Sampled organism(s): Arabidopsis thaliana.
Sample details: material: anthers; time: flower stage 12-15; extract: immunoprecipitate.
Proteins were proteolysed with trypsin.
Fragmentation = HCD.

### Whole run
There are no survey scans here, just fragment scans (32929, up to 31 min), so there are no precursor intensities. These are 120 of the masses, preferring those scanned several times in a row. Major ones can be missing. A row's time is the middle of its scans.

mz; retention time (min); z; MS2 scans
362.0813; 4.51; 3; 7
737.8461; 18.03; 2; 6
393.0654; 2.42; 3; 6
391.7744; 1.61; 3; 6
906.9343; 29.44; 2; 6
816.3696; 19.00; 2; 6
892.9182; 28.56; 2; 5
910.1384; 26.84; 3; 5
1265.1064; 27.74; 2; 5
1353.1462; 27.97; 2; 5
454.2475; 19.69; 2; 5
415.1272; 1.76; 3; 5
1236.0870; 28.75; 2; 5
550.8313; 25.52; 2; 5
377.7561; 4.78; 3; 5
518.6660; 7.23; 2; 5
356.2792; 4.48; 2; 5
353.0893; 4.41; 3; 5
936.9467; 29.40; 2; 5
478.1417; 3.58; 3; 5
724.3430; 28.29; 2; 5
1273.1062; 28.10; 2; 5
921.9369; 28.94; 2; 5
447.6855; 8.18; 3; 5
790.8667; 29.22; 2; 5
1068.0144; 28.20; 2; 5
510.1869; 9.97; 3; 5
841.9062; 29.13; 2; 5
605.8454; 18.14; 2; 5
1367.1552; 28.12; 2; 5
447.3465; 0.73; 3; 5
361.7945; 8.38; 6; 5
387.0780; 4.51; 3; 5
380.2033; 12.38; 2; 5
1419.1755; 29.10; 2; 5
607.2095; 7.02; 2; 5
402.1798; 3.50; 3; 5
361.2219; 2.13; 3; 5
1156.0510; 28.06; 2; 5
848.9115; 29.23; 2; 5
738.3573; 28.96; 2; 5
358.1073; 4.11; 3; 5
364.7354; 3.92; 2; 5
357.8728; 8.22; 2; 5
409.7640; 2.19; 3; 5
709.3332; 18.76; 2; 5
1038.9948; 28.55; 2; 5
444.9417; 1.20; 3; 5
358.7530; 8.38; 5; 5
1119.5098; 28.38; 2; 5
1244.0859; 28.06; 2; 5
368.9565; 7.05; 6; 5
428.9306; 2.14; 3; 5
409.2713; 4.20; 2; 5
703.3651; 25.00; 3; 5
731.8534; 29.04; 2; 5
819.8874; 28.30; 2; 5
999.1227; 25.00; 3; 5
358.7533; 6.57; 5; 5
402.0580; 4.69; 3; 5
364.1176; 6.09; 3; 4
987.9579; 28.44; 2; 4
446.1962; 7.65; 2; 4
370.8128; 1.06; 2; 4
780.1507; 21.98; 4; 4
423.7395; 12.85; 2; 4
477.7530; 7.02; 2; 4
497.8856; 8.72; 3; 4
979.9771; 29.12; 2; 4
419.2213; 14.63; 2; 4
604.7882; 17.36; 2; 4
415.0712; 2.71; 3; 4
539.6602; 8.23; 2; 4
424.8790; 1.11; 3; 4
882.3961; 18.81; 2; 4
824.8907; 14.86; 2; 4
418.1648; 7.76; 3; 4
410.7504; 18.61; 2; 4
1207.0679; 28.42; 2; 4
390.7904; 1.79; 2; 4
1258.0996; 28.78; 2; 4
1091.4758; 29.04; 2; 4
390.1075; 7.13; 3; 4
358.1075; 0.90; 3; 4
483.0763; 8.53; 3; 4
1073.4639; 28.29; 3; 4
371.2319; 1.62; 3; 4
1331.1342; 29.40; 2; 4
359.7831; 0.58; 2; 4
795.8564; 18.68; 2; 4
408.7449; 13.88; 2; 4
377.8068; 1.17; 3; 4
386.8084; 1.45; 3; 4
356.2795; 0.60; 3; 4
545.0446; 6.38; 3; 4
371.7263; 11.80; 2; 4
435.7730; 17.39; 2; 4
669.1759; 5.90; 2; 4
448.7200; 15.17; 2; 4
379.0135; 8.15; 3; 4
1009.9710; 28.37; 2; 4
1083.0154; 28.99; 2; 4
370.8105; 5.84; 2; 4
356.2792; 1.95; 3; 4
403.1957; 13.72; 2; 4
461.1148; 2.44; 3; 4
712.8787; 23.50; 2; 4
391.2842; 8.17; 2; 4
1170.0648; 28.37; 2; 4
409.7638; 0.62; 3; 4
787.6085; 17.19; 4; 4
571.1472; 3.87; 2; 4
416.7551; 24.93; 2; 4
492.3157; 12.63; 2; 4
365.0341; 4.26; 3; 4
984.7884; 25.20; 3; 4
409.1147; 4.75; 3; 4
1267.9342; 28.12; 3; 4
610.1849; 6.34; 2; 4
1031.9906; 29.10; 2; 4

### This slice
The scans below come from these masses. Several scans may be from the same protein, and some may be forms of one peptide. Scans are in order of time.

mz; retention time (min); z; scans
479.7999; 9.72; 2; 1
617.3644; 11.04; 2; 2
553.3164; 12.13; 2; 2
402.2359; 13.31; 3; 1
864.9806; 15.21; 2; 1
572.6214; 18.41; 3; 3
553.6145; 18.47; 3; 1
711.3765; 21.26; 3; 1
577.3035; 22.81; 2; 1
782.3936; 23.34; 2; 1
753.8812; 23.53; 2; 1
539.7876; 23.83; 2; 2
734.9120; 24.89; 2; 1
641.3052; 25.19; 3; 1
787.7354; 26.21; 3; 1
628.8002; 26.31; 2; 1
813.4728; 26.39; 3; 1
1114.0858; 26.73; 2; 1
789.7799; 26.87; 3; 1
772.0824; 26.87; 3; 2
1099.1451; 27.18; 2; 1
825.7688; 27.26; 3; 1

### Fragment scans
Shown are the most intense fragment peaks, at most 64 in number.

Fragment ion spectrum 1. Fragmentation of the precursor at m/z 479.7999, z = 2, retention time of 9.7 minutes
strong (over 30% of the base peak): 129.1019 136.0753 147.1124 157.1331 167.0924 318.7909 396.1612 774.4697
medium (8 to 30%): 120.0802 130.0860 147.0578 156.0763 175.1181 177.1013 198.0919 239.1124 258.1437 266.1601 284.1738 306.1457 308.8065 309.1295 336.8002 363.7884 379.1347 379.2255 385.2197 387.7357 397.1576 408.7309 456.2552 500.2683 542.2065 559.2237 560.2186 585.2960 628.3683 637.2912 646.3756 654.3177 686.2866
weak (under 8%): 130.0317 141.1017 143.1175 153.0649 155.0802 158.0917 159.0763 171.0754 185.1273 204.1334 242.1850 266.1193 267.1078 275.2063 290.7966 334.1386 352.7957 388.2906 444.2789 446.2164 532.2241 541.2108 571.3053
Fragment ions: 147.1124 is y1 +K; 275.2063 is y2 +K; 388.2906 is y3 +I; 646.3756 is y5 +EE; 774.4697 is y6 +K; 387.7357 is y6++; 444.2789 is y7++ +I; 185.1273 is b2 +AI; 571.3053 is b5 +KEE; 129.1019 is y1-H2O; 130.0860 is y1-NH3; 628.3683 is y5-H2O; 379.2255 is y6-NH3++; 157.1331 is a2; 500.2683 is int. IKEE
Best hit: AIKEEIKK
Certainty: 85%
Close rivals: none
Protein: 5-methyltetrahydropteroyltriglutamate--homocysteine methyltransferase 1 (MS1, O50008) (or a close relative)

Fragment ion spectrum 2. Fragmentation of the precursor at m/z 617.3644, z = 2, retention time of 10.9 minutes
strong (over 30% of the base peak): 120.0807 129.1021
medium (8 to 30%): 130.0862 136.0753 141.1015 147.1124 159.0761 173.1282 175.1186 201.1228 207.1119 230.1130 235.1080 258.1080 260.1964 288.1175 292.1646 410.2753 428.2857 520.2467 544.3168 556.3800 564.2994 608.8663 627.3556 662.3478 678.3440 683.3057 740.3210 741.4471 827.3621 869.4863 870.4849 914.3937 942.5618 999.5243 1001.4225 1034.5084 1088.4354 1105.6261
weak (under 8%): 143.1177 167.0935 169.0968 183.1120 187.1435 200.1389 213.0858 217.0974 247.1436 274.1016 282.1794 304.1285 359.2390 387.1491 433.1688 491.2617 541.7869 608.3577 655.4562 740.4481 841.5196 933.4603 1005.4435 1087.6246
Fragment ions: 147.1124 is y1 +K; 260.1964 is y2 +L; 428.2857 is y4 +PA; 556.3800 is y5 +K; 655.4562 is y6 +V; 841.5196 is y7 +E(+57.02); 942.5618 is y8 +T; 1105.6261 is y9 +Y; 292.1646 is b2 +KY; 678.3440 is b5 +TE(+57.02)V; 1087.6246 is b9; 544.3168 is b9++; 129.1021 is y1-H2O; 130.0862 is y1-NH3; 410.2753 is y4-H2O; 608.3577 is prec-H2O++; 282.1794 is int. PAL; 136.0753 is imm. Y
Best hit: KYTE(+57.02)VKPALK
Certainty: 90%
Close rivals: none
Protein: 5-methyltetrahydropteroyltriglutamate--homocysteine methyltransferase 1 (MS1, O50008) (or a close relative)

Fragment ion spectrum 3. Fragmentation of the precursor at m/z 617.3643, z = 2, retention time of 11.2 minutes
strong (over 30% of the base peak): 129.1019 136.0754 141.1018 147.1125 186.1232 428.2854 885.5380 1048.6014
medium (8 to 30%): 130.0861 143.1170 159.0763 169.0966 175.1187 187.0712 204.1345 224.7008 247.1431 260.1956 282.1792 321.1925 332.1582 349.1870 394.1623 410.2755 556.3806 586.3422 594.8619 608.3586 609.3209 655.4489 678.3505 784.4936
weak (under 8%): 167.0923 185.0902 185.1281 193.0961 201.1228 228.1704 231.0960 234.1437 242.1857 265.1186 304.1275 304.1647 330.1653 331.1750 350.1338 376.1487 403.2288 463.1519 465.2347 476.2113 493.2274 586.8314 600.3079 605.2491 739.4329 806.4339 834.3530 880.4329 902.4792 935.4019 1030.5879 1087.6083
Same precursor as scan 2 and at about the same time. A modification may sit on another residue here, which would move the fragments between the two sites. The peaks in common include scan 2's b5, b9, y1, y2, y4, y5 and y6.
Fragment ions: 147.1125 is y1 +K; 260.1956 is y2 +L; 428.2854 is y4 +PA; 556.3806 is y5 +K; 655.4489 is y6 +V; 784.4936 is y7 +E; 885.5380 is y8 +T; 1048.6014 is y9 +Y; 186.1232 is b1 +(+57.02)-K; 349.1870 is b2 +Y; 678.3505 is b5 +TEV; 806.4339 is b6 +K; 1087.6083 is b9 +PAL; 129.1019 is y1-H2O; 130.0861 is y1-NH3; 242.1857 is y2-H2O; 410.2755 is y4-H2O; 1030.5879 is y9-H2O; 331.1750 is b2-H2O; 332.1582 is b2-NH3; 321.1925 is a2; 608.3586 is prec-H2O++; 141.1018 is int. PA-CO; 169.0966 is int. PA; 185.1281 is int. AL; 228.1704 is int. VK; 231.0960 is int. TE; 265.1186 is int. YT; 282.1792 is int. PAL; 330.1653 is int. TEV; 376.1487 is int. YTE-H2O; 394.1623 is int. YTE; 493.2274 is int. YTEV; 136.0754 is imm. Y
Best hit: (+57.02)-KYTEVKPALK
Certainty: 85%
Close rivals: none
Protein: 5-methyltetrahydropteroyltriglutamate--homocysteine methyltransferase 1 (MS1, O50008) (or a close relative)

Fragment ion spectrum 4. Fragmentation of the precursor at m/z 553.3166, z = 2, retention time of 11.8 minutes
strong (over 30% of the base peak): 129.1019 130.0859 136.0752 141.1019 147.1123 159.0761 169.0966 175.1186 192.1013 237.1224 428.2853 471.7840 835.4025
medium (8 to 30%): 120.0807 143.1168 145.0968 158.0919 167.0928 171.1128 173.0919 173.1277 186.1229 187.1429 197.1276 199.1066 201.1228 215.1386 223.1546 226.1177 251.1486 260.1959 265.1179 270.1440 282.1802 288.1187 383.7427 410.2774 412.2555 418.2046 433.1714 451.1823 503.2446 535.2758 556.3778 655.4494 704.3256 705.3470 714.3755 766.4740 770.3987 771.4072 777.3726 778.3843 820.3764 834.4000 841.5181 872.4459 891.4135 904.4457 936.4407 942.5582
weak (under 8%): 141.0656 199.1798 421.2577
Against scan 3, this peptide measures about 128.10 Da lighter. Shared peaks include that scan's y1, y2, y4, y5 and y6.
Fragment ions: 147.1123 is y1 +K; 260.1959 is y2 +L; 428.2853 is y4 +PA; 556.3778 is y5 +K; 655.4494 is y6 +V; 841.5181 is y7 +E(+57.02); 421.2577 is y7++; 942.5582 is y8 +T; 471.7840 is y8++; 265.1179 is b2 +YT; 451.1823 is b3 +E(+57.02); 129.1019 is y1-H2O; 130.0859 is y1-NH3; 410.2774 is y4-H2O; 412.2555 is y7-H2O++; 433.1714 is b3-H2O; 237.1224 is a2; 282.1802 is int. PAL; 136.0752 is imm. Y
Best hit: YTE(+57.02)VKPALK
Certainty: 90%
Close rivals: none
Protein: 5-methyltetrahydropteroyltriglutamate--homocysteine methyltransferase 1 (MS1, O50008) (or a close relative)

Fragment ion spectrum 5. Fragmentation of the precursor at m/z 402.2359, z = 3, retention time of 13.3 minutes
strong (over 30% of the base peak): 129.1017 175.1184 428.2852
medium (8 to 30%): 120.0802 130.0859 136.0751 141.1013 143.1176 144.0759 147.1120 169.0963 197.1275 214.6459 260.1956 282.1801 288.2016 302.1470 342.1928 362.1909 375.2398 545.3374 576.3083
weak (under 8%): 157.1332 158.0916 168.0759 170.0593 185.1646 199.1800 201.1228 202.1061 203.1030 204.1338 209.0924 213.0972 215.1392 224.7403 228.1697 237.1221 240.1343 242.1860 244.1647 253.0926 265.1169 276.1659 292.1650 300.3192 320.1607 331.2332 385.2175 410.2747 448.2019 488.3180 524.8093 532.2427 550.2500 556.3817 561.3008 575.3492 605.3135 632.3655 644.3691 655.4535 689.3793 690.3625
Against scan 3, this peptide measures about 29.03 Da lighter. Recurring here: that scan's y1, y2, y4, y5 and y6. Shifted by that mass: that scan's b2 to 320.1607.
Fragment ions: 147.1120 is y1 +K; 260.1956 is y2 +L; 331.2332 is y3 +A; 428.2852 is y4 +P; 214.6459 is y4++; 556.3817 is y5 +K; 655.4535 is y6 +V; 524.8093 is y9++ +YTE; 320.1607 is b2 +(+27.99)-KY; 550.2500 is b4 +TE; 130.0859 is y1-NH3; 242.1860 is y2-H2O; 410.2747 is y4-H2O; 302.1470 is b2-H2O; 202.1061 is b3-H2O++; 532.2427 is b4-H2O; 129.1017 is a1; 292.1650 is a2; 141.1013 is int. PA-CO; 169.0963 is int. PA; 228.1697 is int. VK; 237.1221 is int. YT-CO; 265.1169 is int. YT; 282.1801 is int. PAL; 136.0751 is imm. Y
Best hit: (+27.99)-KYTEVKPALK
Certainty: 75%
Close rivals: K(+27.99)YTEVKPALK (confidence 5%)
Localization is not certain.
Protein: 5-methyltetrahydropteroyltriglutamate--homocysteine methyltransferase 1 (MS1, O50008) (or a close relative), if the peptide is right

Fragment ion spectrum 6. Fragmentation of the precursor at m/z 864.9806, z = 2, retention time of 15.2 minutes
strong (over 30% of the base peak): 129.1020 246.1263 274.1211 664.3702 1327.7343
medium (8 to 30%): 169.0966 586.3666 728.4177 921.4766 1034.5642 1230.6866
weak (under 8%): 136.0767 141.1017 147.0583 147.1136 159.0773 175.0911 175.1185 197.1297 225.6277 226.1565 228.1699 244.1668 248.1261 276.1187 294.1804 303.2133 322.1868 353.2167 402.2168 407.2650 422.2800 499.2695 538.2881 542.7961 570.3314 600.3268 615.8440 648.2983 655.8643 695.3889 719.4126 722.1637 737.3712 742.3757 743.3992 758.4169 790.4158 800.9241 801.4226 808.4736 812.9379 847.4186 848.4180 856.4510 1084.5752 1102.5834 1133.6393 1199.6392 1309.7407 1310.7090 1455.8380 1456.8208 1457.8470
Fragment ions: 147.1136 is y1 +K; 244.1668 is y2 +P; 586.3666 is y5 +VSR; 758.4169 is y7 +GD; 921.4766 is y8 +Y; 1034.5642 is y9 +I; 1133.6393 is y10 +V; 1230.6866 is y11 +P; 615.8440 is y11++; 1327.7343 is y12 +P; 664.3702 is y12++; 1455.8380 is y13 +K; 728.4177 is y13++; 274.1211 is b2 +C(+71.04)V; 402.2168 is b3 +K; 499.2695 is b4 +P; 695.3889 is b6 +PV; 808.4736 is b7 +I; 743.3992 is b13++; 129.1020 is y1-H2O; 226.1565 is y2-H2O; 1309.7407 is y12-H2O; 1310.7090 is y12-NH3; 655.8643 is y12-NH3++; 719.4126 is y13-H2O++; 147.0583 is a1; 246.1263 is a2; 856.4510 is prec-NH3++; 197.1297 is int. PV; 228.1699 is int. VK; 294.1804 is int. PPV; 407.2650 is int. PPVI; 570.3314 is int. PPVIY; 136.0767 is imm. Y
Best hit: C(+71.04)VKPPVIYGDVSRPK
Certainty: 70%
Close rivals: none
Protein: 5-methyltetrahydropteroyltriglutamate--homocysteine methyltransferase 1 (MS1, O50008) (or a close relative), if the peptide is right

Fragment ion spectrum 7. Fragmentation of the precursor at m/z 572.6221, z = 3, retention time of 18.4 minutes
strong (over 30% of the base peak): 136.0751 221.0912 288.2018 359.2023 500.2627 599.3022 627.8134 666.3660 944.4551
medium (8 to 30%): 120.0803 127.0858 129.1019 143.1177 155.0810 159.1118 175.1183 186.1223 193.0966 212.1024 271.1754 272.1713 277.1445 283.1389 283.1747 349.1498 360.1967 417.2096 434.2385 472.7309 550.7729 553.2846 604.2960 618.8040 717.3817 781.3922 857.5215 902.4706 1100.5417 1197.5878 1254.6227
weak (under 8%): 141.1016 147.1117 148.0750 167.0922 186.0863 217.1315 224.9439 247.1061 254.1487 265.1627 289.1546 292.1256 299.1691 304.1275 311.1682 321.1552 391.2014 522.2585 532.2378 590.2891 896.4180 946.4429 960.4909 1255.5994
Fragment ions: 175.1183 is y1 +R; 272.1713 is y2 +P; 359.2023 is y3 +S; 553.2846 is y4 +H(+57.02); 277.1445 is y4++; 666.3660 is y5 +I; 781.3922 is y6 +D; 391.2014 is y6++; 944.4551 is y7 +Y; 472.7309 is y7++; 1100.5417 is y9 +GV; 550.7729 is y9++; 1197.5878 is y10 +P; 599.3022 is y10++; 1254.6227 is y11 +G; 627.8134 is y11++; 221.0912 is b2 +YG; 292.1256 is b3 +A; 349.1498 is b4 +G; 618.8040 is y11-H2O++; 193.0966 is a2; 321.1552 is a4; 127.0858 is int. GP-CO; 155.0810 is int. GP; 186.0863 is int. GAG; 212.1024 is int. GPG; 254.1487 is int. PGV; 299.1691 is int. GAGI; 311.1682 is int. GPGV; 417.2096 is int. PGVY; 532.2378 is int. PGVYD; 136.0751 is imm. Y
Best hit: YGAGIGPGVYDIH(+57.02)SPR
Certainty: 90%
Close rivals: none
Protein: 5-methyltetrahydropteroyltriglutamate--homocysteine methyltransferase 1 (MS1, O50008) (or a close relative)

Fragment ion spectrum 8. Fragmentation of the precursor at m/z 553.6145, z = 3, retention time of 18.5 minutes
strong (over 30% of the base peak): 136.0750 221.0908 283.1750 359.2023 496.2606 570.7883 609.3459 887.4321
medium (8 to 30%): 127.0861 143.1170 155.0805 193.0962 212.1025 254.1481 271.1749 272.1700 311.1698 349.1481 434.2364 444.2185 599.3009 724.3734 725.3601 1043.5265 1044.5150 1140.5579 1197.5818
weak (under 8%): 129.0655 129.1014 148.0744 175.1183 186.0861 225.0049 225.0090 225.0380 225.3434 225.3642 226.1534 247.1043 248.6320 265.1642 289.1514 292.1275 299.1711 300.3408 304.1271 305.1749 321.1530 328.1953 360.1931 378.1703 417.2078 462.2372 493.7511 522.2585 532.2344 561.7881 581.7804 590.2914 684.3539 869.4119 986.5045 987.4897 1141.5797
Relative to scan 7, this peptide measures about 57.02 Da lighter. The peaks in common include scan 7's b2, b3, b4, y1, y2 and y3. Moved by the same mass, divided by the ion's charge: scan 7's y4 to 496.2606, y4++ to 248.6320, y5 to 609.3459, y6 to 724.3734, y7 to 887.4321.
Fragment ions: 175.1183 is y1 +R; 272.1700 is y2 +P; 359.2023 is y3 +S; 496.2606 is y4 +H; 248.6320 is y4++; 609.3459 is y5 +I; 305.1749 is y5++; 724.3734 is y6 +D; 887.4321 is y7 +Y; 444.2185 is y7++; 986.5045 is y8 +V; 493.7511 is y8++; 1043.5265 is y9 +G; 522.2585 is y9++; 1140.5579 is y10 +P; 570.7883 is y10++; 1197.5818 is y11 +G; 599.3009 is y11++; 684.3539 is y13++ +GI; 221.0908 is b2 +YG; 292.1275 is b3 +A; 349.1481 is b4 +G; 462.2372 is b5 +I; 869.4119 is y7-H2O; 561.7881 is y10-H2O++; 590.2914 is y11-H2O++; 193.0962 is a2; 321.1530 is a4; 434.2364 is a5; 127.0861 is int. GP-CO; 129.0655 is int. GA; 155.0805 is int. GP; 186.0861 is int. GAG; 212.1025 is int. GPG; 254.1481 is int. PGV; 299.1711 is int. GAGI; 311.1698 is int. GPGV; 417.2078 is int. PGVY; 532.2344 is int. PGVYD; 136.0750 is imm. Y
Best hit: YGAGIGPGVYDIHSPR
Certainty: 99%
Close rivals: none
Protein: 5-methyltetrahydropteroyltriglutamate--homocysteine methyltransferase 1 (MS1, O50008) (or a close relative)

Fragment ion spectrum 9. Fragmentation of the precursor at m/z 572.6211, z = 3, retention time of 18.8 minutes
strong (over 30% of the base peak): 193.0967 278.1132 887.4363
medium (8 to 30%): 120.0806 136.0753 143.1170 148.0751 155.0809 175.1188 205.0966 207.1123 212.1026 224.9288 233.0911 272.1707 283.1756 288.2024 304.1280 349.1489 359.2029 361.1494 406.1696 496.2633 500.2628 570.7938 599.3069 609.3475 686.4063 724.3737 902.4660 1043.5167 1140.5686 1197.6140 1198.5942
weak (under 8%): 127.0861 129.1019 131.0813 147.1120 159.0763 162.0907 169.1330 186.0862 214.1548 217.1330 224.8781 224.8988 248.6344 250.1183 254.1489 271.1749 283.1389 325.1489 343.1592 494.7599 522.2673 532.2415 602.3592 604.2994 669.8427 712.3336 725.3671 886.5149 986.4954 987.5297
The same precursor as scan 7 and at about the same time. A modification may sit on another residue here, which would move the fragments between the two sites. Recurring here: that scan's y1, y2 and y3.
Fragment ions: 175.1188 is y1 +R; 272.1707 is y2 +P; 359.2029 is y3 +S; 496.2633 is y4 +H; 248.6344 is y4++; 609.3475 is y5 +I; 724.3737 is y6 +D; 887.4363 is y7 +Y; 986.4954 is y8 +V; 1043.5167 is y9 +G; 522.2673 is y9++; 1140.5686 is y10 +P; 570.7938 is y10++; 1197.6140 is y11 +G; 599.3069 is y11++; 278.1132 is b2 +(+57.02)-YG; 349.1489 is b3 +A; 406.1696 is b4 +G; 712.3336 is b8-H2O; 193.0967 is a1; 250.1183 is a2; 127.0861 is int. GP-CO; 155.0809 is int. GP; 186.0862 is int. GAG; 212.1026 is int. GPG; 254.1489 is int. PGV; 532.2415 is int. PGVYD; 136.0753 is imm. Y
Best hit: (+57.02)-YGAGIGPGVYDIHSPR
Certainty: 70%
Close rivals: none
Protein: 5-methyltetrahydropteroyltriglutamate--homocysteine methyltransferase 1 (MS1, O50008) (or a close relative), if the peptide is right

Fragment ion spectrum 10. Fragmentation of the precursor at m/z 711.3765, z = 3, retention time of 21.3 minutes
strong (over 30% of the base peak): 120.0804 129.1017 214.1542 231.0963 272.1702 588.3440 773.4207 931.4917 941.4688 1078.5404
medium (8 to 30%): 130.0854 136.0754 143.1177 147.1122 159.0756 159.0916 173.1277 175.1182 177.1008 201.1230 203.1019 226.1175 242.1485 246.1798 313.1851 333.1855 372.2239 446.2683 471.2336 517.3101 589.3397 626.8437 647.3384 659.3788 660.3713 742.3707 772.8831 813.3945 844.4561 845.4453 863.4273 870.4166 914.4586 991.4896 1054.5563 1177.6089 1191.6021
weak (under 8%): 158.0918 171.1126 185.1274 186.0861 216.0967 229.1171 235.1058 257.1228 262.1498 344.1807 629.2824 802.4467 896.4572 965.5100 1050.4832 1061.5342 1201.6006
Fragment ions: 175.1182 is y1 +R; 262.1498 is y2 +S; 333.1855 is y3 +A; 446.2683 is y4 +L; 517.3101 is y5 +A; 588.3440 is y6 +A; 659.3788 is y7 +A; 773.4207 is y8 +N; 844.4561 is y9 +A; 931.4917 is y10 +S; 242.1485 is b2 +(+57.02)-AL; 313.1851 is b3 +A; 870.4166 is b8; 941.4688 is b9 +A; 471.2336 is b9++; 1054.5563 is b10 +L; 1201.6006 is b11 +F; 772.8831 is b15++; 158.0918 is y1-NH3; 914.4586 is y10-NH3; 1061.5342 is y11-NH3; 214.1542 is a2; 159.0756 is int. SA; 185.1274 is int. LA; 186.0861 is int. GQ; 235.1058 is int. FS; 257.1228 is int. AGQ; 120.0804 is imm. F
Best hit: (+57.02)-ALAGQKDEALFSANAAALASR
Certainty: 50%
Close rivals: ALAGQKD(+57.02)EALFSANAAALASR (confidence 10%); ALAGQKDE(+57.02)ALFSANAAALASR (confidence 10%)
Localization is not certain.
Protein: 5-methyltetrahydropteroyltriglutamate--homocysteine methyltransferase 1 (MS1, O50008), if the peptide is right

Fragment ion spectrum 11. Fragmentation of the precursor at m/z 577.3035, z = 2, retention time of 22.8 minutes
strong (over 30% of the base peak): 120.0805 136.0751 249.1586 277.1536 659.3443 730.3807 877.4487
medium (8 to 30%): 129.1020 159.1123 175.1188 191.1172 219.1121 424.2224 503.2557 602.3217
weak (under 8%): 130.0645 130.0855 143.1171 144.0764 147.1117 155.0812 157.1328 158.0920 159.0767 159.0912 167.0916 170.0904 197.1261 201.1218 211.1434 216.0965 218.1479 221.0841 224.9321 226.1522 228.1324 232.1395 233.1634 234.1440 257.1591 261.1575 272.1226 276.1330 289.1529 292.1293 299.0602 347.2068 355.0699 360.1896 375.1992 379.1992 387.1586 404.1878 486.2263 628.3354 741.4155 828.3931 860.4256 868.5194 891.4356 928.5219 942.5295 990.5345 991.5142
Fragment ions: 175.1188 is y1 +R; 232.1395 is y2 +G; 404.1878 is y3 +D(+57.02); 503.2557 is y4 +V; 602.3217 is y5 +V; 659.3443 is y6 +G; 730.3807 is y7 +A; 877.4487 is y8 +F; 990.5345 is y9 +L; 277.1536 is b2 +YL; 424.2224 is b3 +F; 158.0920 is y1-NH3; 387.1586 is y3-NH3; 486.2263 is y4-NH3; 860.4256 is y8-NH3; 249.1586 is a2; 191.1172 is int. FA-CO; 219.1121 is int. FA; 228.1324 is int. AGV; 233.1634 is int. LF-CO; 261.1575 is int. LF; 272.1226 is int. VD(+57.02); 276.1330 is int. FAG; 375.1992 is int. FAGV; 120.0805 is imm. F; 136.0751 is imm. Y
Best hit: YLFAGVVD(+57.02)GR
Certainty: 90%
Close rivals: none
Protein: 5-methyltetrahydropteroyltriglutamate--homocysteine methyltransferase 1 (MS1, O50008) (or a close relative)

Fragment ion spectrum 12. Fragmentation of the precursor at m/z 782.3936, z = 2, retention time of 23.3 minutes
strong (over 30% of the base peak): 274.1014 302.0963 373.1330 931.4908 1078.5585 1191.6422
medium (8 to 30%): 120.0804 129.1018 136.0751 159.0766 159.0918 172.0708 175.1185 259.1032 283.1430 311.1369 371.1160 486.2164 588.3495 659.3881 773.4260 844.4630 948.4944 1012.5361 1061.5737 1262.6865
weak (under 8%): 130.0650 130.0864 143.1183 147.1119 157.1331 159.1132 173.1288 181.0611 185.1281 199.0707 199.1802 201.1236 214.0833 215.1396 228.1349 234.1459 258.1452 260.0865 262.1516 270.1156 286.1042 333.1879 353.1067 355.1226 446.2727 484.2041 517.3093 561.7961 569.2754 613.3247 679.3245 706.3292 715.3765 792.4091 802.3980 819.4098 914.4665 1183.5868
Fragment ions: 175.1185 is y1 +R; 262.1516 is y2 +S; 333.1879 is y3 +A; 446.2727 is y4 +L; 517.3093 is y5 +A; 588.3495 is y6 +A; 659.3881 is y7 +A; 773.4260 is y8 +N; 844.4630 is y9 +A; 931.4908 is y10 +S; 1078.5585 is y11 +F; 1191.6422 is y12 +L; 1262.6865 is y13 +A; 302.0963 is b2 +DE(+57.02); 373.1330 is b3 +A; 486.2164 is b4 +L; 914.4665 is y10-NH3; 355.1226 is b3-H2O; 274.1014 is a2; 157.1331 is int. AL-CO; 159.0766 is int. SA; 185.1281 is int. AL; 120.0804 is imm. F
Best hit: DE(+57.02)ALFSANAAALASR
Certainty: 25%
Close rivals: D(+57.02)EALFSANAAALASR (confidence 25%); (+57.02)-DEALFSANAAALASR (confidence 20%)
Localization is not certain.
Protein: 5-methyltetrahydropteroyltriglutamate--homocysteine methyltransferase 1 (MS1, O50008), if the peptide is right

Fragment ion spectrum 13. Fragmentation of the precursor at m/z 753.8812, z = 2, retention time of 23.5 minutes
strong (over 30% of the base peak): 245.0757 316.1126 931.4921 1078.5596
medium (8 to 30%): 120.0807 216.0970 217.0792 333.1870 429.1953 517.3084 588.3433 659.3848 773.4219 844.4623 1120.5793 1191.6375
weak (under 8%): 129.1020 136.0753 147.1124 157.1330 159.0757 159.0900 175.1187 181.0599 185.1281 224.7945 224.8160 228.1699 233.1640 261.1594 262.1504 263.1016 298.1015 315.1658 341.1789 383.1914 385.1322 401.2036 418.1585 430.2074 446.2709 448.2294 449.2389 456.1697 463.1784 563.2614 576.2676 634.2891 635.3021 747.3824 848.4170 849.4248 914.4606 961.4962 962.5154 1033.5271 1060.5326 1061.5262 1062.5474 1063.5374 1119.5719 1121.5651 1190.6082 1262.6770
Fragment ions: 175.1187 is y1 +R; 262.1504 is y2 +S; 333.1870 is y3 +A; 446.2709 is y4 +L; 517.3084 is y5 +A; 588.3433 is y6 +A; 659.3848 is y7 +A; 773.4219 is y8 +N; 844.4623 is y9 +A; 931.4921 is y10 +S; 1078.5596 is y11 +F; 1191.6375 is y12 +L; 1262.6770 is y13 +A; 245.0757 is b2 +DE; 316.1126 is b3 +A; 429.1953 is b4 +L; 576.2676 is b5 +F; 914.4606 is y10-NH3; 1061.5262 is y11-NH3; 298.1015 is b3-H2O; 217.0792 is a2; 401.2036 is a4; 157.1330 is int. AL-CO; 159.0757 is int. SA; 185.1281 is int. AL; 233.1640 is int. LF-CO; 261.1594 is int. LF; 120.0807 is imm. F
Best hit: DEALFSANAAALASR
Certainty: 99%
Close rivals: none
Protein: 5-methyltetrahydropteroyltriglutamate--homocysteine methyltransferase 1 (MS1, O50008)

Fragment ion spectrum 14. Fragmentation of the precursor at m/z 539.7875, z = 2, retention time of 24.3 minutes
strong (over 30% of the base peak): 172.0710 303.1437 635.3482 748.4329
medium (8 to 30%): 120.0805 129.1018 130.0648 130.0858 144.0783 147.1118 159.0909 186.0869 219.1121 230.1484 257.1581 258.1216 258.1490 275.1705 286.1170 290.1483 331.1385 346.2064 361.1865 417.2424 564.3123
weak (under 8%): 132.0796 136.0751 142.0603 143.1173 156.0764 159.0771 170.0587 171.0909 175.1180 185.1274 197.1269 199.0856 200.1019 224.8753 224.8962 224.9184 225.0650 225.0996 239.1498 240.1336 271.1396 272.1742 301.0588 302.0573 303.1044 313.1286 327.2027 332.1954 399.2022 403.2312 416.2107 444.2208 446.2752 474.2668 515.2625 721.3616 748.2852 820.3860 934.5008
Fragment ions: 147.1118 is y1 +K; 275.1705 is y2 +Q; 346.2064 is y3 +A; 417.2424 is y4 +A; 564.3123 is y5 +F; 635.3482 is y6 +A; 748.4329 is y7 +L; 934.5008 is y8 +W; 331.1385 is b2 +(+57.02)-SW; 444.2208 is b3 +L; 515.2625 is b4 +A; 129.1018 is y1-H2O; 130.0858 is y1-NH3; 257.1581 is y2-H2O; 313.1286 is b2-H2O; 303.1437 is a2; 185.1274 is int. LA; 200.1019 is int. AQ; 219.1121 is int. AF; 271.1396 is int. AAQ; 290.1483 is int. AFA; 332.1954 is int. LAF; 361.1865 is int. AFAA; 403.2312 is int. LAFA; 120.0805 is imm. F; 159.0909 is imm. W
Best hit: (+57.02)-SWLAFAAQK
Certainty: 85%
Close rivals: none
Protein: 5-methyltetrahydropteroyltriglutamate--homocysteine methyltransferase 1 (MS1, O50008) (or a close relative)

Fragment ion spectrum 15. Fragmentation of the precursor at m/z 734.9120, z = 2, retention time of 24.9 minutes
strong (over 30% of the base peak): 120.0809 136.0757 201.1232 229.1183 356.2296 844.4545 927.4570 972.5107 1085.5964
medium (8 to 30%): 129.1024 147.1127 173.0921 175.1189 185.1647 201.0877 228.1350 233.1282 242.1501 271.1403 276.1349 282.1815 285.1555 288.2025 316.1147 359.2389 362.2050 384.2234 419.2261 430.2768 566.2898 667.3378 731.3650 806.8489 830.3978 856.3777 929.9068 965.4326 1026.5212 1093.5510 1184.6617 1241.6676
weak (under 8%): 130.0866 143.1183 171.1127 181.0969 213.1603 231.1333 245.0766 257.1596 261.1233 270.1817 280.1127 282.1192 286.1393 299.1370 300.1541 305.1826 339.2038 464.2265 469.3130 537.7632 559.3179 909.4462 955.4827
Fragment ions: 175.1189 is y1 +R; 288.2025 is y2 +L; 359.2389 is y3 +A; 430.2768 is y4 +A; 559.3179 is y5 +E; 731.3650 is y6 +D(+57.02); 844.4545 is y7 +I; 972.5107 is y8 +Q; 1085.5964 is y9 +I; 1184.6617 is y10 +V; 228.1350 is b3 +GGI; 285.1555 is b4 +G; 384.2234 is b5 +V; 955.4827 is y8-NH3; 1093.5510 is b11-NH3; 257.1596 is a4; 356.2296 is a5; 270.1817 is int. IGV
Best hit: GGIGVIQID(+57.02)EAALR
Certainty: 70%
Close rivals: none
Protein: 5-methyltetrahydropteroyltriglutamate--homocysteine methyltransferase 1 (MS1, O50008) (or a close relative), if the peptide is right

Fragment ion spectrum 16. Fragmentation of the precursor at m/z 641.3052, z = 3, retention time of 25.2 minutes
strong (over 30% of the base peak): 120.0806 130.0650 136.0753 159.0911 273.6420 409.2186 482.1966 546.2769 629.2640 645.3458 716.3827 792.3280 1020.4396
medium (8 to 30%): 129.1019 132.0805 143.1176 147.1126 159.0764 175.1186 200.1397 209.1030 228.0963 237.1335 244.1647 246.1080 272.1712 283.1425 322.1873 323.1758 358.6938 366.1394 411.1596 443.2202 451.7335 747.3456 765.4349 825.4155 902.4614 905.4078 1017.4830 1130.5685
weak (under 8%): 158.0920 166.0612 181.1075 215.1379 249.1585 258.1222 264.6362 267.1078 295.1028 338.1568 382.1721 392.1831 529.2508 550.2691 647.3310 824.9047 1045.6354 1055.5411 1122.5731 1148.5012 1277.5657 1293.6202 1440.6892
Fragment ions: 175.1186 is y1 +R; 322.1873 is y2 +F; 409.2186 is y3 +S; 546.2769 is y4 +H; 273.6420 is y4++; 645.3458 is y5 +V; 323.1758 is y5++; 716.3827 is y6 +A; 358.6938 is y6++; 902.4614 is y7 +W; 451.7335 is y7++; 1017.4830 is y8 +D; 1130.5685 is y9 +L; 1293.6202 is y10 +Y; 1440.6892 is y11 +F; 824.9047 is y13++ +HA; 550.2691 is y13+++; 411.1596 is b3 +(+57.02)-SEH; 482.1966 is b4 +A; 629.2640 is b5 +F; 792.3280 is b6 +Y; 905.4078 is b7 +L; 1020.4396 is b8 +D; 1277.5657 is b10 +WA; 158.0920 is y1-NH3; 529.2508 is y4-NH3; 264.6362 is y4-H2O++; 443.2202 is y7-NH3++; 246.1080 is a2; 181.1075 is int. HA-CO; 209.1030 is int. HA; 237.1335 is int. VH; 258.1222 is int. WA; 267.1078 is int. EH; 382.1721 is int. AFY; 392.1831 is int. YLD; 120.0806 is imm. F; 136.0753 is imm. Y; 159.0911 is imm. W
Best hit: (+57.02)-SEHAFYLDWAVHSFR
Certainty: 50%
Close rivals: SE(+57.02)HAFYLDWAVHSFR (confidence 20%); SEH(+57.02)AFYLDWAVHSFR (confidence 5%)
Localization is not certain.
Protein: 5-methyltetrahydropteroyltriglutamate--homocysteine methyltransferase 1 (MS1, O50008), if the peptide is right

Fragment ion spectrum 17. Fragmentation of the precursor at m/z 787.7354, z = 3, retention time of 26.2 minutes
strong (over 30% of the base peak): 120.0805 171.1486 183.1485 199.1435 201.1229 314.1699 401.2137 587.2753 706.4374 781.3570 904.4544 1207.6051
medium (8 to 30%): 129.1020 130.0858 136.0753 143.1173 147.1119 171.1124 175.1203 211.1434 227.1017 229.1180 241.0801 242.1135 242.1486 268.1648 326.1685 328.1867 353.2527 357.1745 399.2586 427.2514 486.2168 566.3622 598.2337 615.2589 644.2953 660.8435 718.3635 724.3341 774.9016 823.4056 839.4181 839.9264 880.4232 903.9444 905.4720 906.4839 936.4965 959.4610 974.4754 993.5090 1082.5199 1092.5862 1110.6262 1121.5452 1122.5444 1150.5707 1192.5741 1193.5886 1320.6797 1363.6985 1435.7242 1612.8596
Fragment ions: 175.1203 is y1 +R; 401.2137 is y3 +PE; 587.2753 is y5 +GE; 781.3570 is y6 +H(+57.02); 880.4232 is y7 +V; 993.5090 is y8 +L; 1092.5862 is y9 +V; 1207.6051 is y10 +D; 1320.6797 is y11 +I; 660.8435 is y11++; 1435.7242 is y12 +D; 718.3635 is y12++; 774.9016 is y13++ +L; 839.4181 is y14++ +E; 903.9444 is y15++ +E; 199.1435 is b2 +VV; 314.1699 is b3 +D; 427.2514 is b4 +L; 959.4610 is y16-NH3++; 1122.5444 is y19-H2O++; 171.1486 is a2; 399.2586 is a4; 201.1229 is int. DL-CO; 227.1017 is int. EP; 229.1180 is int. DL; 242.1486 is int. LQ; 328.1867 is int. VDL; 357.1745 is int. DLQ; 486.2168 is int. DLQE; 839.9264 is y14++ isotope
Best hit: VVDLQEELDIDVLVH(+57.02)GEPER
Certainty: 55%
Close rivals: VVDLQEELDIDVLVHGE(+57.02)PER (confidence 20%)
Localization is not certain.
Protein: 5-methyltetrahydropteroyltriglutamate--homocysteine methyltransferase 1 (MS1, O50008), if the peptide is right

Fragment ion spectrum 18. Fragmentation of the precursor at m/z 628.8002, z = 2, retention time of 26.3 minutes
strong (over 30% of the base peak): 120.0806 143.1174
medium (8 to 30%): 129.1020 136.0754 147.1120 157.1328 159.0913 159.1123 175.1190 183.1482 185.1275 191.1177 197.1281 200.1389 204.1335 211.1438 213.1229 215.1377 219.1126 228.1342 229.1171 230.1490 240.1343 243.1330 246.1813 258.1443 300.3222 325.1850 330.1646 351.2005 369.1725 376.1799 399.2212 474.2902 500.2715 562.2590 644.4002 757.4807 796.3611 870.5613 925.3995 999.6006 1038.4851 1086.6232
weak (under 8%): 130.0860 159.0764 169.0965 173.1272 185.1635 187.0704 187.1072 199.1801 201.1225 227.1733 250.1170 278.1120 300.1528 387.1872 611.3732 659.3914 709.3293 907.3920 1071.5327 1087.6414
Fragment ions: 147.1120 is y1 +K; 204.1335 is y2 +G; 376.1799 is y3 +D(+57.02); 562.2590 is y4 +W; 709.3293 is y5 +F; 796.3611 is y6 +S; 925.3995 is y7 +E; 1038.4851 is y8 +L; 219.1126 is b2 +FA; 129.1020 is y1-H2O; 130.0860 is y1-NH3; 187.1072 is y2-NH3; 907.3920 is y7-H2O; 191.1177 is a2; 330.1646 is int. LES; 120.0806 is imm. F; 159.0913 is imm. W
Best hit: FALESFWD(+57.02)GK
Certainty: 90%
Close rivals: none
Protein: 5-methyltetrahydropteroyltriglutamate--homocysteine methyltransferase 1 (MS1, O50008) (or a close relative)

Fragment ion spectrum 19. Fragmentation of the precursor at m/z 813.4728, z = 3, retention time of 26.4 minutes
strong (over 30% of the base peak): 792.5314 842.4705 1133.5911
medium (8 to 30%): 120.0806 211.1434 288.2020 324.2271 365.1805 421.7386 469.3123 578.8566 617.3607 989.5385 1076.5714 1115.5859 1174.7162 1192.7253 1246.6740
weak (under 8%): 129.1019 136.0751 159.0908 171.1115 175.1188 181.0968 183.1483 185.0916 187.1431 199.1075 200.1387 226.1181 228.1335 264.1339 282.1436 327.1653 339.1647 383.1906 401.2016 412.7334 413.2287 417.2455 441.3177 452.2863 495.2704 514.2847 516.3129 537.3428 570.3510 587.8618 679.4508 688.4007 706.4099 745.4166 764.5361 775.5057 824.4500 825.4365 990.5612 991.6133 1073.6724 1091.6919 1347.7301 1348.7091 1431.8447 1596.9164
Fragment ions: 175.1188 is y1 +R; 288.2020 is y2 +L; 417.2455 is y3 +E; 516.3129 is y4 +V; 617.3607 is y5 +T; 745.4166 is y6 +Q; 842.4705 is y7 +P; 421.7386 is y7++; 989.5385 is y8 +F; 495.2704 is y8++; 1076.5714 is y9 +S; 1133.5911 is y10 +G; 1246.6740 is y11 +I; 1347.7301 is y12 +T; 469.3123 is b4; 679.4508 is b6 +PI; 792.5314 is b7 +L; 1192.7253 is b11; 825.4365 is y7-NH3; 412.7334 is y7-H2O++; 413.2287 is y7-NH3++; 1115.5859 is y10-H2O; 452.2863 is b4-NH3; 775.5057 is b7-NH3; 1073.6724 is b10-H2O; 537.3428 is b10-H2O++; 1174.7162 is b11-H2O; 587.8618 is b11-H2O++; 1431.8447 is b14-H2O; 441.3177 is a4; 764.5361 is a7; 171.1115 is int. IG; 181.0968 is int. PT-H2O; 183.1483 is int. LP-CO; 199.1075 is int. PT; 200.1387 is int. LN-CO; 211.1434 is int. LP; 226.1181 is int. PQ; 228.1335 is int. LN; 324.2271 is int. LPI; 327.1653 is int. PQT; 401.2016 is int. PTTT; 514.2847 is int. PTTTI; 120.0806 is imm. F
Best hit: KLNLPILPTTTIGSFPQTVELR
Certainty: 99%
Close rivals: none
Protein: 5-methyltetrahydropteroyltriglutamate--homocysteine methyltransferase 1 (MS1, O50008) (or a close relative)

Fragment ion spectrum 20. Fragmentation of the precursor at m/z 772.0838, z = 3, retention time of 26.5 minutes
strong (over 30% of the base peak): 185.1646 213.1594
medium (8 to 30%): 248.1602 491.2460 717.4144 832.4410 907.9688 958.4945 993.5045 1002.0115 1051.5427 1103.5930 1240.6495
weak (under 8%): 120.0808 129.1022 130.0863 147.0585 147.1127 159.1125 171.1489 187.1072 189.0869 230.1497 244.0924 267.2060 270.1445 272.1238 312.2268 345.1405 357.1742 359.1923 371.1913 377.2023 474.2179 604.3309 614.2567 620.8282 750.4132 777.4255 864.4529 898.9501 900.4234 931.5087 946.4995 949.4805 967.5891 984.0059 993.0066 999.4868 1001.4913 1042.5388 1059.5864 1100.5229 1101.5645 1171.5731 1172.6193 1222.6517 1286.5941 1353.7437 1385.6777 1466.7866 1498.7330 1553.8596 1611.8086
Fragment ions: 147.1127 is y1 +K; 248.1602 is y2 +T; 377.2023 is y3 +E; 491.2460 is y4 +N; 604.3309 is y5 +I; 717.4144 is y6 +L; 832.4410 is y7 +D; 931.5087 is y8 +V; 1103.5930 is y10 +TA; 1240.6495 is y11 +H; 620.8282 is y11++; 1353.7437 is y12 +L; 1553.8596 is y14 +SL; 777.4255 is y14++; 864.4529 is y15++ +C(+71.04); 907.9688 is y16++ +S; 958.4945 is y17++ +T; 1002.0115 is y18++ +S; 1051.5427 is y19++ +V; 213.1594 is b2 +LV; 312.2268 is b3 +V; 129.1022 is y1-H2O; 130.0863 is y1-NH3; 230.1497 is y2-H2O; 359.1923 is y3-H2O; 474.2179 is y4-NH3; 1222.6517 is y11-H2O; 949.4805 is y17-H2O++; 993.0066 is y18-H2O++; 993.5045 is y18-NH3++; 1042.5388 is y19-H2O++; 185.1646 is a2; 159.1125 is int. VS-CO; 187.1072 is int. VS; 189.0869 is int. ST; 244.0924 is int. NE; 345.1405 is int. NET; 357.1742 is int. INE
Best hit: LVVSTSC(+71.04)SLLHTAVDLINETK
Certainty: 90%
Close rivals: none
Protein: 5-methyltetrahydropteroyltriglutamate--homocysteine methyltransferase 1 (MS1, O50008) (or a close relative)

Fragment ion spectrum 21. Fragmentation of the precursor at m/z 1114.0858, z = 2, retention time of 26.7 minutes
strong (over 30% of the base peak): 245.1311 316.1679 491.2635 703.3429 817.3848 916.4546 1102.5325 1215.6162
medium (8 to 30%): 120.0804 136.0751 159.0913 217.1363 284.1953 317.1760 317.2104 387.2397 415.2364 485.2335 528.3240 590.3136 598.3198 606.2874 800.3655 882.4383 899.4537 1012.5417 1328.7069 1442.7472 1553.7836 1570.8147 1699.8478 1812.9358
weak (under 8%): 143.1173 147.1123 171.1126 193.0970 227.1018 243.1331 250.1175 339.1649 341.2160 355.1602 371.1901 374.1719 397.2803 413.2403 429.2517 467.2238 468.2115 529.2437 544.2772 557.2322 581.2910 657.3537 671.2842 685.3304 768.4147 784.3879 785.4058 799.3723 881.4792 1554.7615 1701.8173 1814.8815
Fragment ions: 147.1123 is y1 +K; 491.2635 is y4 +C(+71.04)GL; 606.2874 is y5 +D; 703.3429 is y6 +P; 817.3848 is y7 +N; 916.4546 is y8 +V; 1102.5325 is y9 +W; 1215.6162 is y10 +L; 1328.7069 is y11 +I; 1442.7472 is y12 +N; 1570.8147 is y13 +Q; 1699.8478 is y14 +E; 1812.9358 is y15 +L; 245.1311 is b2 +ML; 316.1679 is b3 +A; 415.2364 is b4 +V; 528.3240 is b5 +L; 657.3537 is b6 +E; 899.4537 is b8 +QN; 1012.5417 is b9 +I; 685.3304 is y6-H2O; 799.3723 is y7-H2O; 800.3655 is y7-NH3; 1553.7836 is y13-NH3; 882.4383 is b8-NH3; 217.1363 is a2; 387.2397 is a4; 143.1173 is int. AV-CO; 171.1126 is int. AV; 243.1331 is int. LE; 284.1953 is int. LAV; 341.2160 is int. NIL; 371.1901 is int. LEQ; 397.2803 is int. LAVL; 413.2403 is int. AVLE; 485.2335 is int. LEQN; 159.0913 is imm. W
Best hit: MLAVLEQNILWVNPDC(+71.04)GLK
Certainty: 75%
Close rivals: none
Protein: 5-methyltetrahydropteroyltriglutamate--homocysteine methyltransferase 1 (MS1, O50008) (or a close relative), if the peptide is right

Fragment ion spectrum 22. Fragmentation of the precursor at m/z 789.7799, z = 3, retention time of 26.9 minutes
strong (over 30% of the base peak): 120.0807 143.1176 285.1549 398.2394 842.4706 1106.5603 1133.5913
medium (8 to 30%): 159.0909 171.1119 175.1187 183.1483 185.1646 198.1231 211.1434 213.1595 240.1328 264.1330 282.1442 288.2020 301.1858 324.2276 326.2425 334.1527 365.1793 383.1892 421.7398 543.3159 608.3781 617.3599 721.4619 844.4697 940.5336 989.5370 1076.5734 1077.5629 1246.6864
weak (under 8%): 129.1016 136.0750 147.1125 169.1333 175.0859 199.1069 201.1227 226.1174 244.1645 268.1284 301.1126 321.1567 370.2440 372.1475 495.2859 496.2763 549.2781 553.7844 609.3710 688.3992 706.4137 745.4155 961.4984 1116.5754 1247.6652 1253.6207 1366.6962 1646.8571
Relative to scan 19, the neutral mass is about 71.08 Da lighter. Recurring here: that scan's y5, y6, y7, y7++, y8, y9, y10 and y11. Moved by the same mass: scan 19's b4 to 398.2394 (b3 here), b6 to 608.3781 (b5 here), b7 to 721.4619 (b6 here).
Fragment ions: 175.1187 is y1 +R; 288.2020 is y2 +L; 617.3599 is y5 +TVE; 745.4155 is y6 +Q; 842.4706 is y7 +P; 421.7398 is y7++; 989.5370 is y8 +F; 1076.5734 is y9 +S; 1133.5913 is y10 +G; 1246.6864 is y11 +I; 1646.8571 is y15; 171.1119 is b1 +(+57.02)-L; 285.1549 is b2 +N; 398.2394 is b3 +L; 495.2859 is b4 +P; 608.3781 is b5 +I; 721.4619 is b6 +L; 1116.5754 is y10-NH3; 268.1284 is b2-NH3; 143.1176 is a1; 370.2440 is a3; 183.1483 is int. LP-CO; 198.1231 is int. PQ-CO; 199.1069 is int. PT; 201.1227 is int. TV; 211.1434 is int. LP; 226.1174 is int. PQ; 324.2276 is int. LPI; 120.0807 is imm. F
Best hit: (+57.02)-LNLPILPTTTIGSFPQTVELR
Certainty: 90%
Close rivals: none
Protein: 5-methyltetrahydropteroyltriglutamate--homocysteine methyltransferase 1 (MS1, O50008) (or a close relative)

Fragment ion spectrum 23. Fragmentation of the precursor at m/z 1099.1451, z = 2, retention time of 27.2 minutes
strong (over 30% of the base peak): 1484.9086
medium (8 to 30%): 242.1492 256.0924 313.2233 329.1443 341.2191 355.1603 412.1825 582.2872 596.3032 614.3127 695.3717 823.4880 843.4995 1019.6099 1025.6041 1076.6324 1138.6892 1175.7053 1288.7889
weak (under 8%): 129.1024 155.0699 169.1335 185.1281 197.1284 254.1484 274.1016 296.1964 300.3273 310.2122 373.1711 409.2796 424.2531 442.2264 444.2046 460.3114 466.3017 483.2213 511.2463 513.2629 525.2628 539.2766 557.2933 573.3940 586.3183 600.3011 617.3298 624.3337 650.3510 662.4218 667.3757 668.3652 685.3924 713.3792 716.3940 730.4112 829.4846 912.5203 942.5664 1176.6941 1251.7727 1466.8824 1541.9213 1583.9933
Fragment ions: 460.3114 is y4; 573.3940 is y5 +L; 823.4880 is y7 +SY; 1019.6099 is y9 +PV; 1076.6324 is y10 +G; 1175.7053 is y11 +V; 1288.7889 is y12 +L; 1484.9086 is y14 +PV; 1583.9933 is y15 +V; 185.1281 is b2 +AL; 242.1492 is b3 +G; 341.2191 is b4 +V; 513.2629 is b5 +D(+57.02); 614.3127 is b6 +T; 713.3792 is b7 +V; 129.1024 is y1-H2O; 1466.8824 is y14-H2O; 596.3032 is b6-H2O; 695.3717 is b7-H2O; 313.2233 is a4; 586.3183 is a6; 169.1335 is int. VP-CO; 197.1284 is int. VP; 254.1484 is int. VGP; 256.0924 is int. D(+57.02)T-H2O; 274.1016 is int. D(+57.02)T; 296.1964 is int. VPV; 310.2122 is int. PVL; 329.1443 is int. GVD(+57.02); 355.1603 is int. VD(+57.02)T-H2O; 373.1711 is int. VD(+57.02)T; 409.2796 is int. VPVL; 442.2264 is int. LGVD(+57.02); 466.3017 is int. PVLVG
Best hit: ALGVD(+57.02)TVPVLVGPVSYLLLSK
Certainty: 90%
Close rivals: none
Protein: 5-methyltetrahydropteroyltriglutamate--homocysteine methyltransferase 1 (MS1, O50008)

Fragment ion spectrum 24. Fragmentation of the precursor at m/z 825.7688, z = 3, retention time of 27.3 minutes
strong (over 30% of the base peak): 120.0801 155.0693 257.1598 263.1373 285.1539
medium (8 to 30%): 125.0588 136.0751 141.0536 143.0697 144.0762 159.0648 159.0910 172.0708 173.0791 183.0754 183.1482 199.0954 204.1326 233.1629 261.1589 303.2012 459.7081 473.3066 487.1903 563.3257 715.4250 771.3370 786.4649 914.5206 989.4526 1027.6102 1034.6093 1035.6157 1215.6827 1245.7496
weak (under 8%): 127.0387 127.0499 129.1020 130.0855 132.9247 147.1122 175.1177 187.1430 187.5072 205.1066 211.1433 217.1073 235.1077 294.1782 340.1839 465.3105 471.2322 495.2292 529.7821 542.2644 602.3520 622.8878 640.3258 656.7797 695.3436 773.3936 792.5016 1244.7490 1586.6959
Fragment ions: 147.1122 is y1 +K; 204.1326 is y2 +G; 303.2012 is y3 +V; 473.3066 is y5 +GI; 602.3520 is y6 +E; 715.4250 is y7 +L; 786.4649 is y8 +A; 914.5206 is y9 +Q; 1027.6102 is y10 +L; 1215.6827 is y12 +ST; 172.0708 is b1 +(+57.02)-N; 285.1539 is b2 +I; 471.2322 is b3 +W; 542.2644 is b4 +A; 771.3370 is b6 +ND; 989.4526 is b8 +FA; 129.1020 is y1-H2O; 130.0855 is y1-NH3; 144.0762 is a1; 257.1598 is a2; 487.1903 is int. WAND; 120.0801 is imm. F; 159.0910 is imm. W
Best hit: (+57.02)-NIWANDFAASLSTLQALEGIVGK
Certainty: 85%
Close rivals: none
Protein: 5-methyltetrahydropteroyltriglutamate--homocysteine methyltransferase 1 (MS1, O50008)

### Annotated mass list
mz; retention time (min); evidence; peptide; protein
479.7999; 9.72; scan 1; AIKEEIKK; MS1 (or a close relative)
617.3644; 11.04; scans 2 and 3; KYTE(+57.02)VKPALK; MS1 (or a close relative)
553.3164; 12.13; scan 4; YTE(+57.02)VKPALK; MS1 (or a close relative)
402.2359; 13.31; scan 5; (+27.99)-KYTEVKPALK (uncertain); MS1 (or a close relative), if the peptide is right
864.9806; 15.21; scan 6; C(+71.04)VKPPVIYGDVSRPK (uncertain); MS1 (or a close relative), if the peptide is right
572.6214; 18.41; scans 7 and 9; YGAGIGPGVYDIH(+57.02)SPR; MS1 (or a close relative)
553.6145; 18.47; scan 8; YGAGIGPGVYDIHSPR; MS1 (or a close relative)
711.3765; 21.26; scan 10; (+57.02)-ALAGQKDEALFSANAAALASR (only a guess); MS1, if the peptide is right
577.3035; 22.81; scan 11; YLFAGVVD(+57.02)GR; MS1 (or a close relative)
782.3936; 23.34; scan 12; DE(+57.02)ALFSANAAALASR (only a guess); MS1, if the peptide is right
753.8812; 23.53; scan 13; DEALFSANAAALASR; MS1
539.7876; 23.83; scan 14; (+57.02)-SWLAFAAQK; MS1 (or a close relative)
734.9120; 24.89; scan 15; GGIGVIQID(+57.02)EAALR (uncertain); MS1 (or a close relative), if the peptide is right
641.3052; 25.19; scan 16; (+57.02)-SEHAFYLDWAVHSFR (only a guess); MS1, if the peptide is right
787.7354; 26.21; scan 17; VVDLQEELDIDVLVH(+57.02)GEPER (uncertain); MS1, if the peptide is right
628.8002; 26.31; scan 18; FALESFWD(+57.02)GK; MS1 (or a close relative)
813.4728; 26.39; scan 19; KLNLPILPTTTIGSFPQTVELR; MS1 (or a close relative)
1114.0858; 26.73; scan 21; MLAVLEQNILWVNPDC(+71.04)GLK (uncertain); MS1 (or a close relative), if the peptide is right
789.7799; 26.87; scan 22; (+57.02)-LNLPILPTTTIGSFPQTVELR; MS1 (or a close relative)
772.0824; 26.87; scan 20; LVVSTSC(+71.04)SLLHTAVDLINETK; MS1 (or a close relative)
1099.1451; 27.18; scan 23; ALGVD(+57.02)TVPVLVGPVSYLLLSK; MS1
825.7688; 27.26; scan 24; (+57.02)-NIWANDFAASLSTLQALEGIVGK; MS1

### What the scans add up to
- Scans 1, 2, 3, 4, 7, 8, 11, 13, 14, 18, 19, 20, 22, 23 and 24: 13 peptides of 5-methyltetrahydropteroyltriglutamate--homocysteine methyltransferase 1 (MS1, O50008). These scans cover residues 19-28, 146-166, 287-319, 322-342, 349-357, 373-387, 426-447, 466-473, 689-704 and 739-748 of its 765 residues. 10 of the peptides could also come from a close relative. Scans 5, 6, 9, 10, 12, 15, 16, 17 and 21 may belong here too.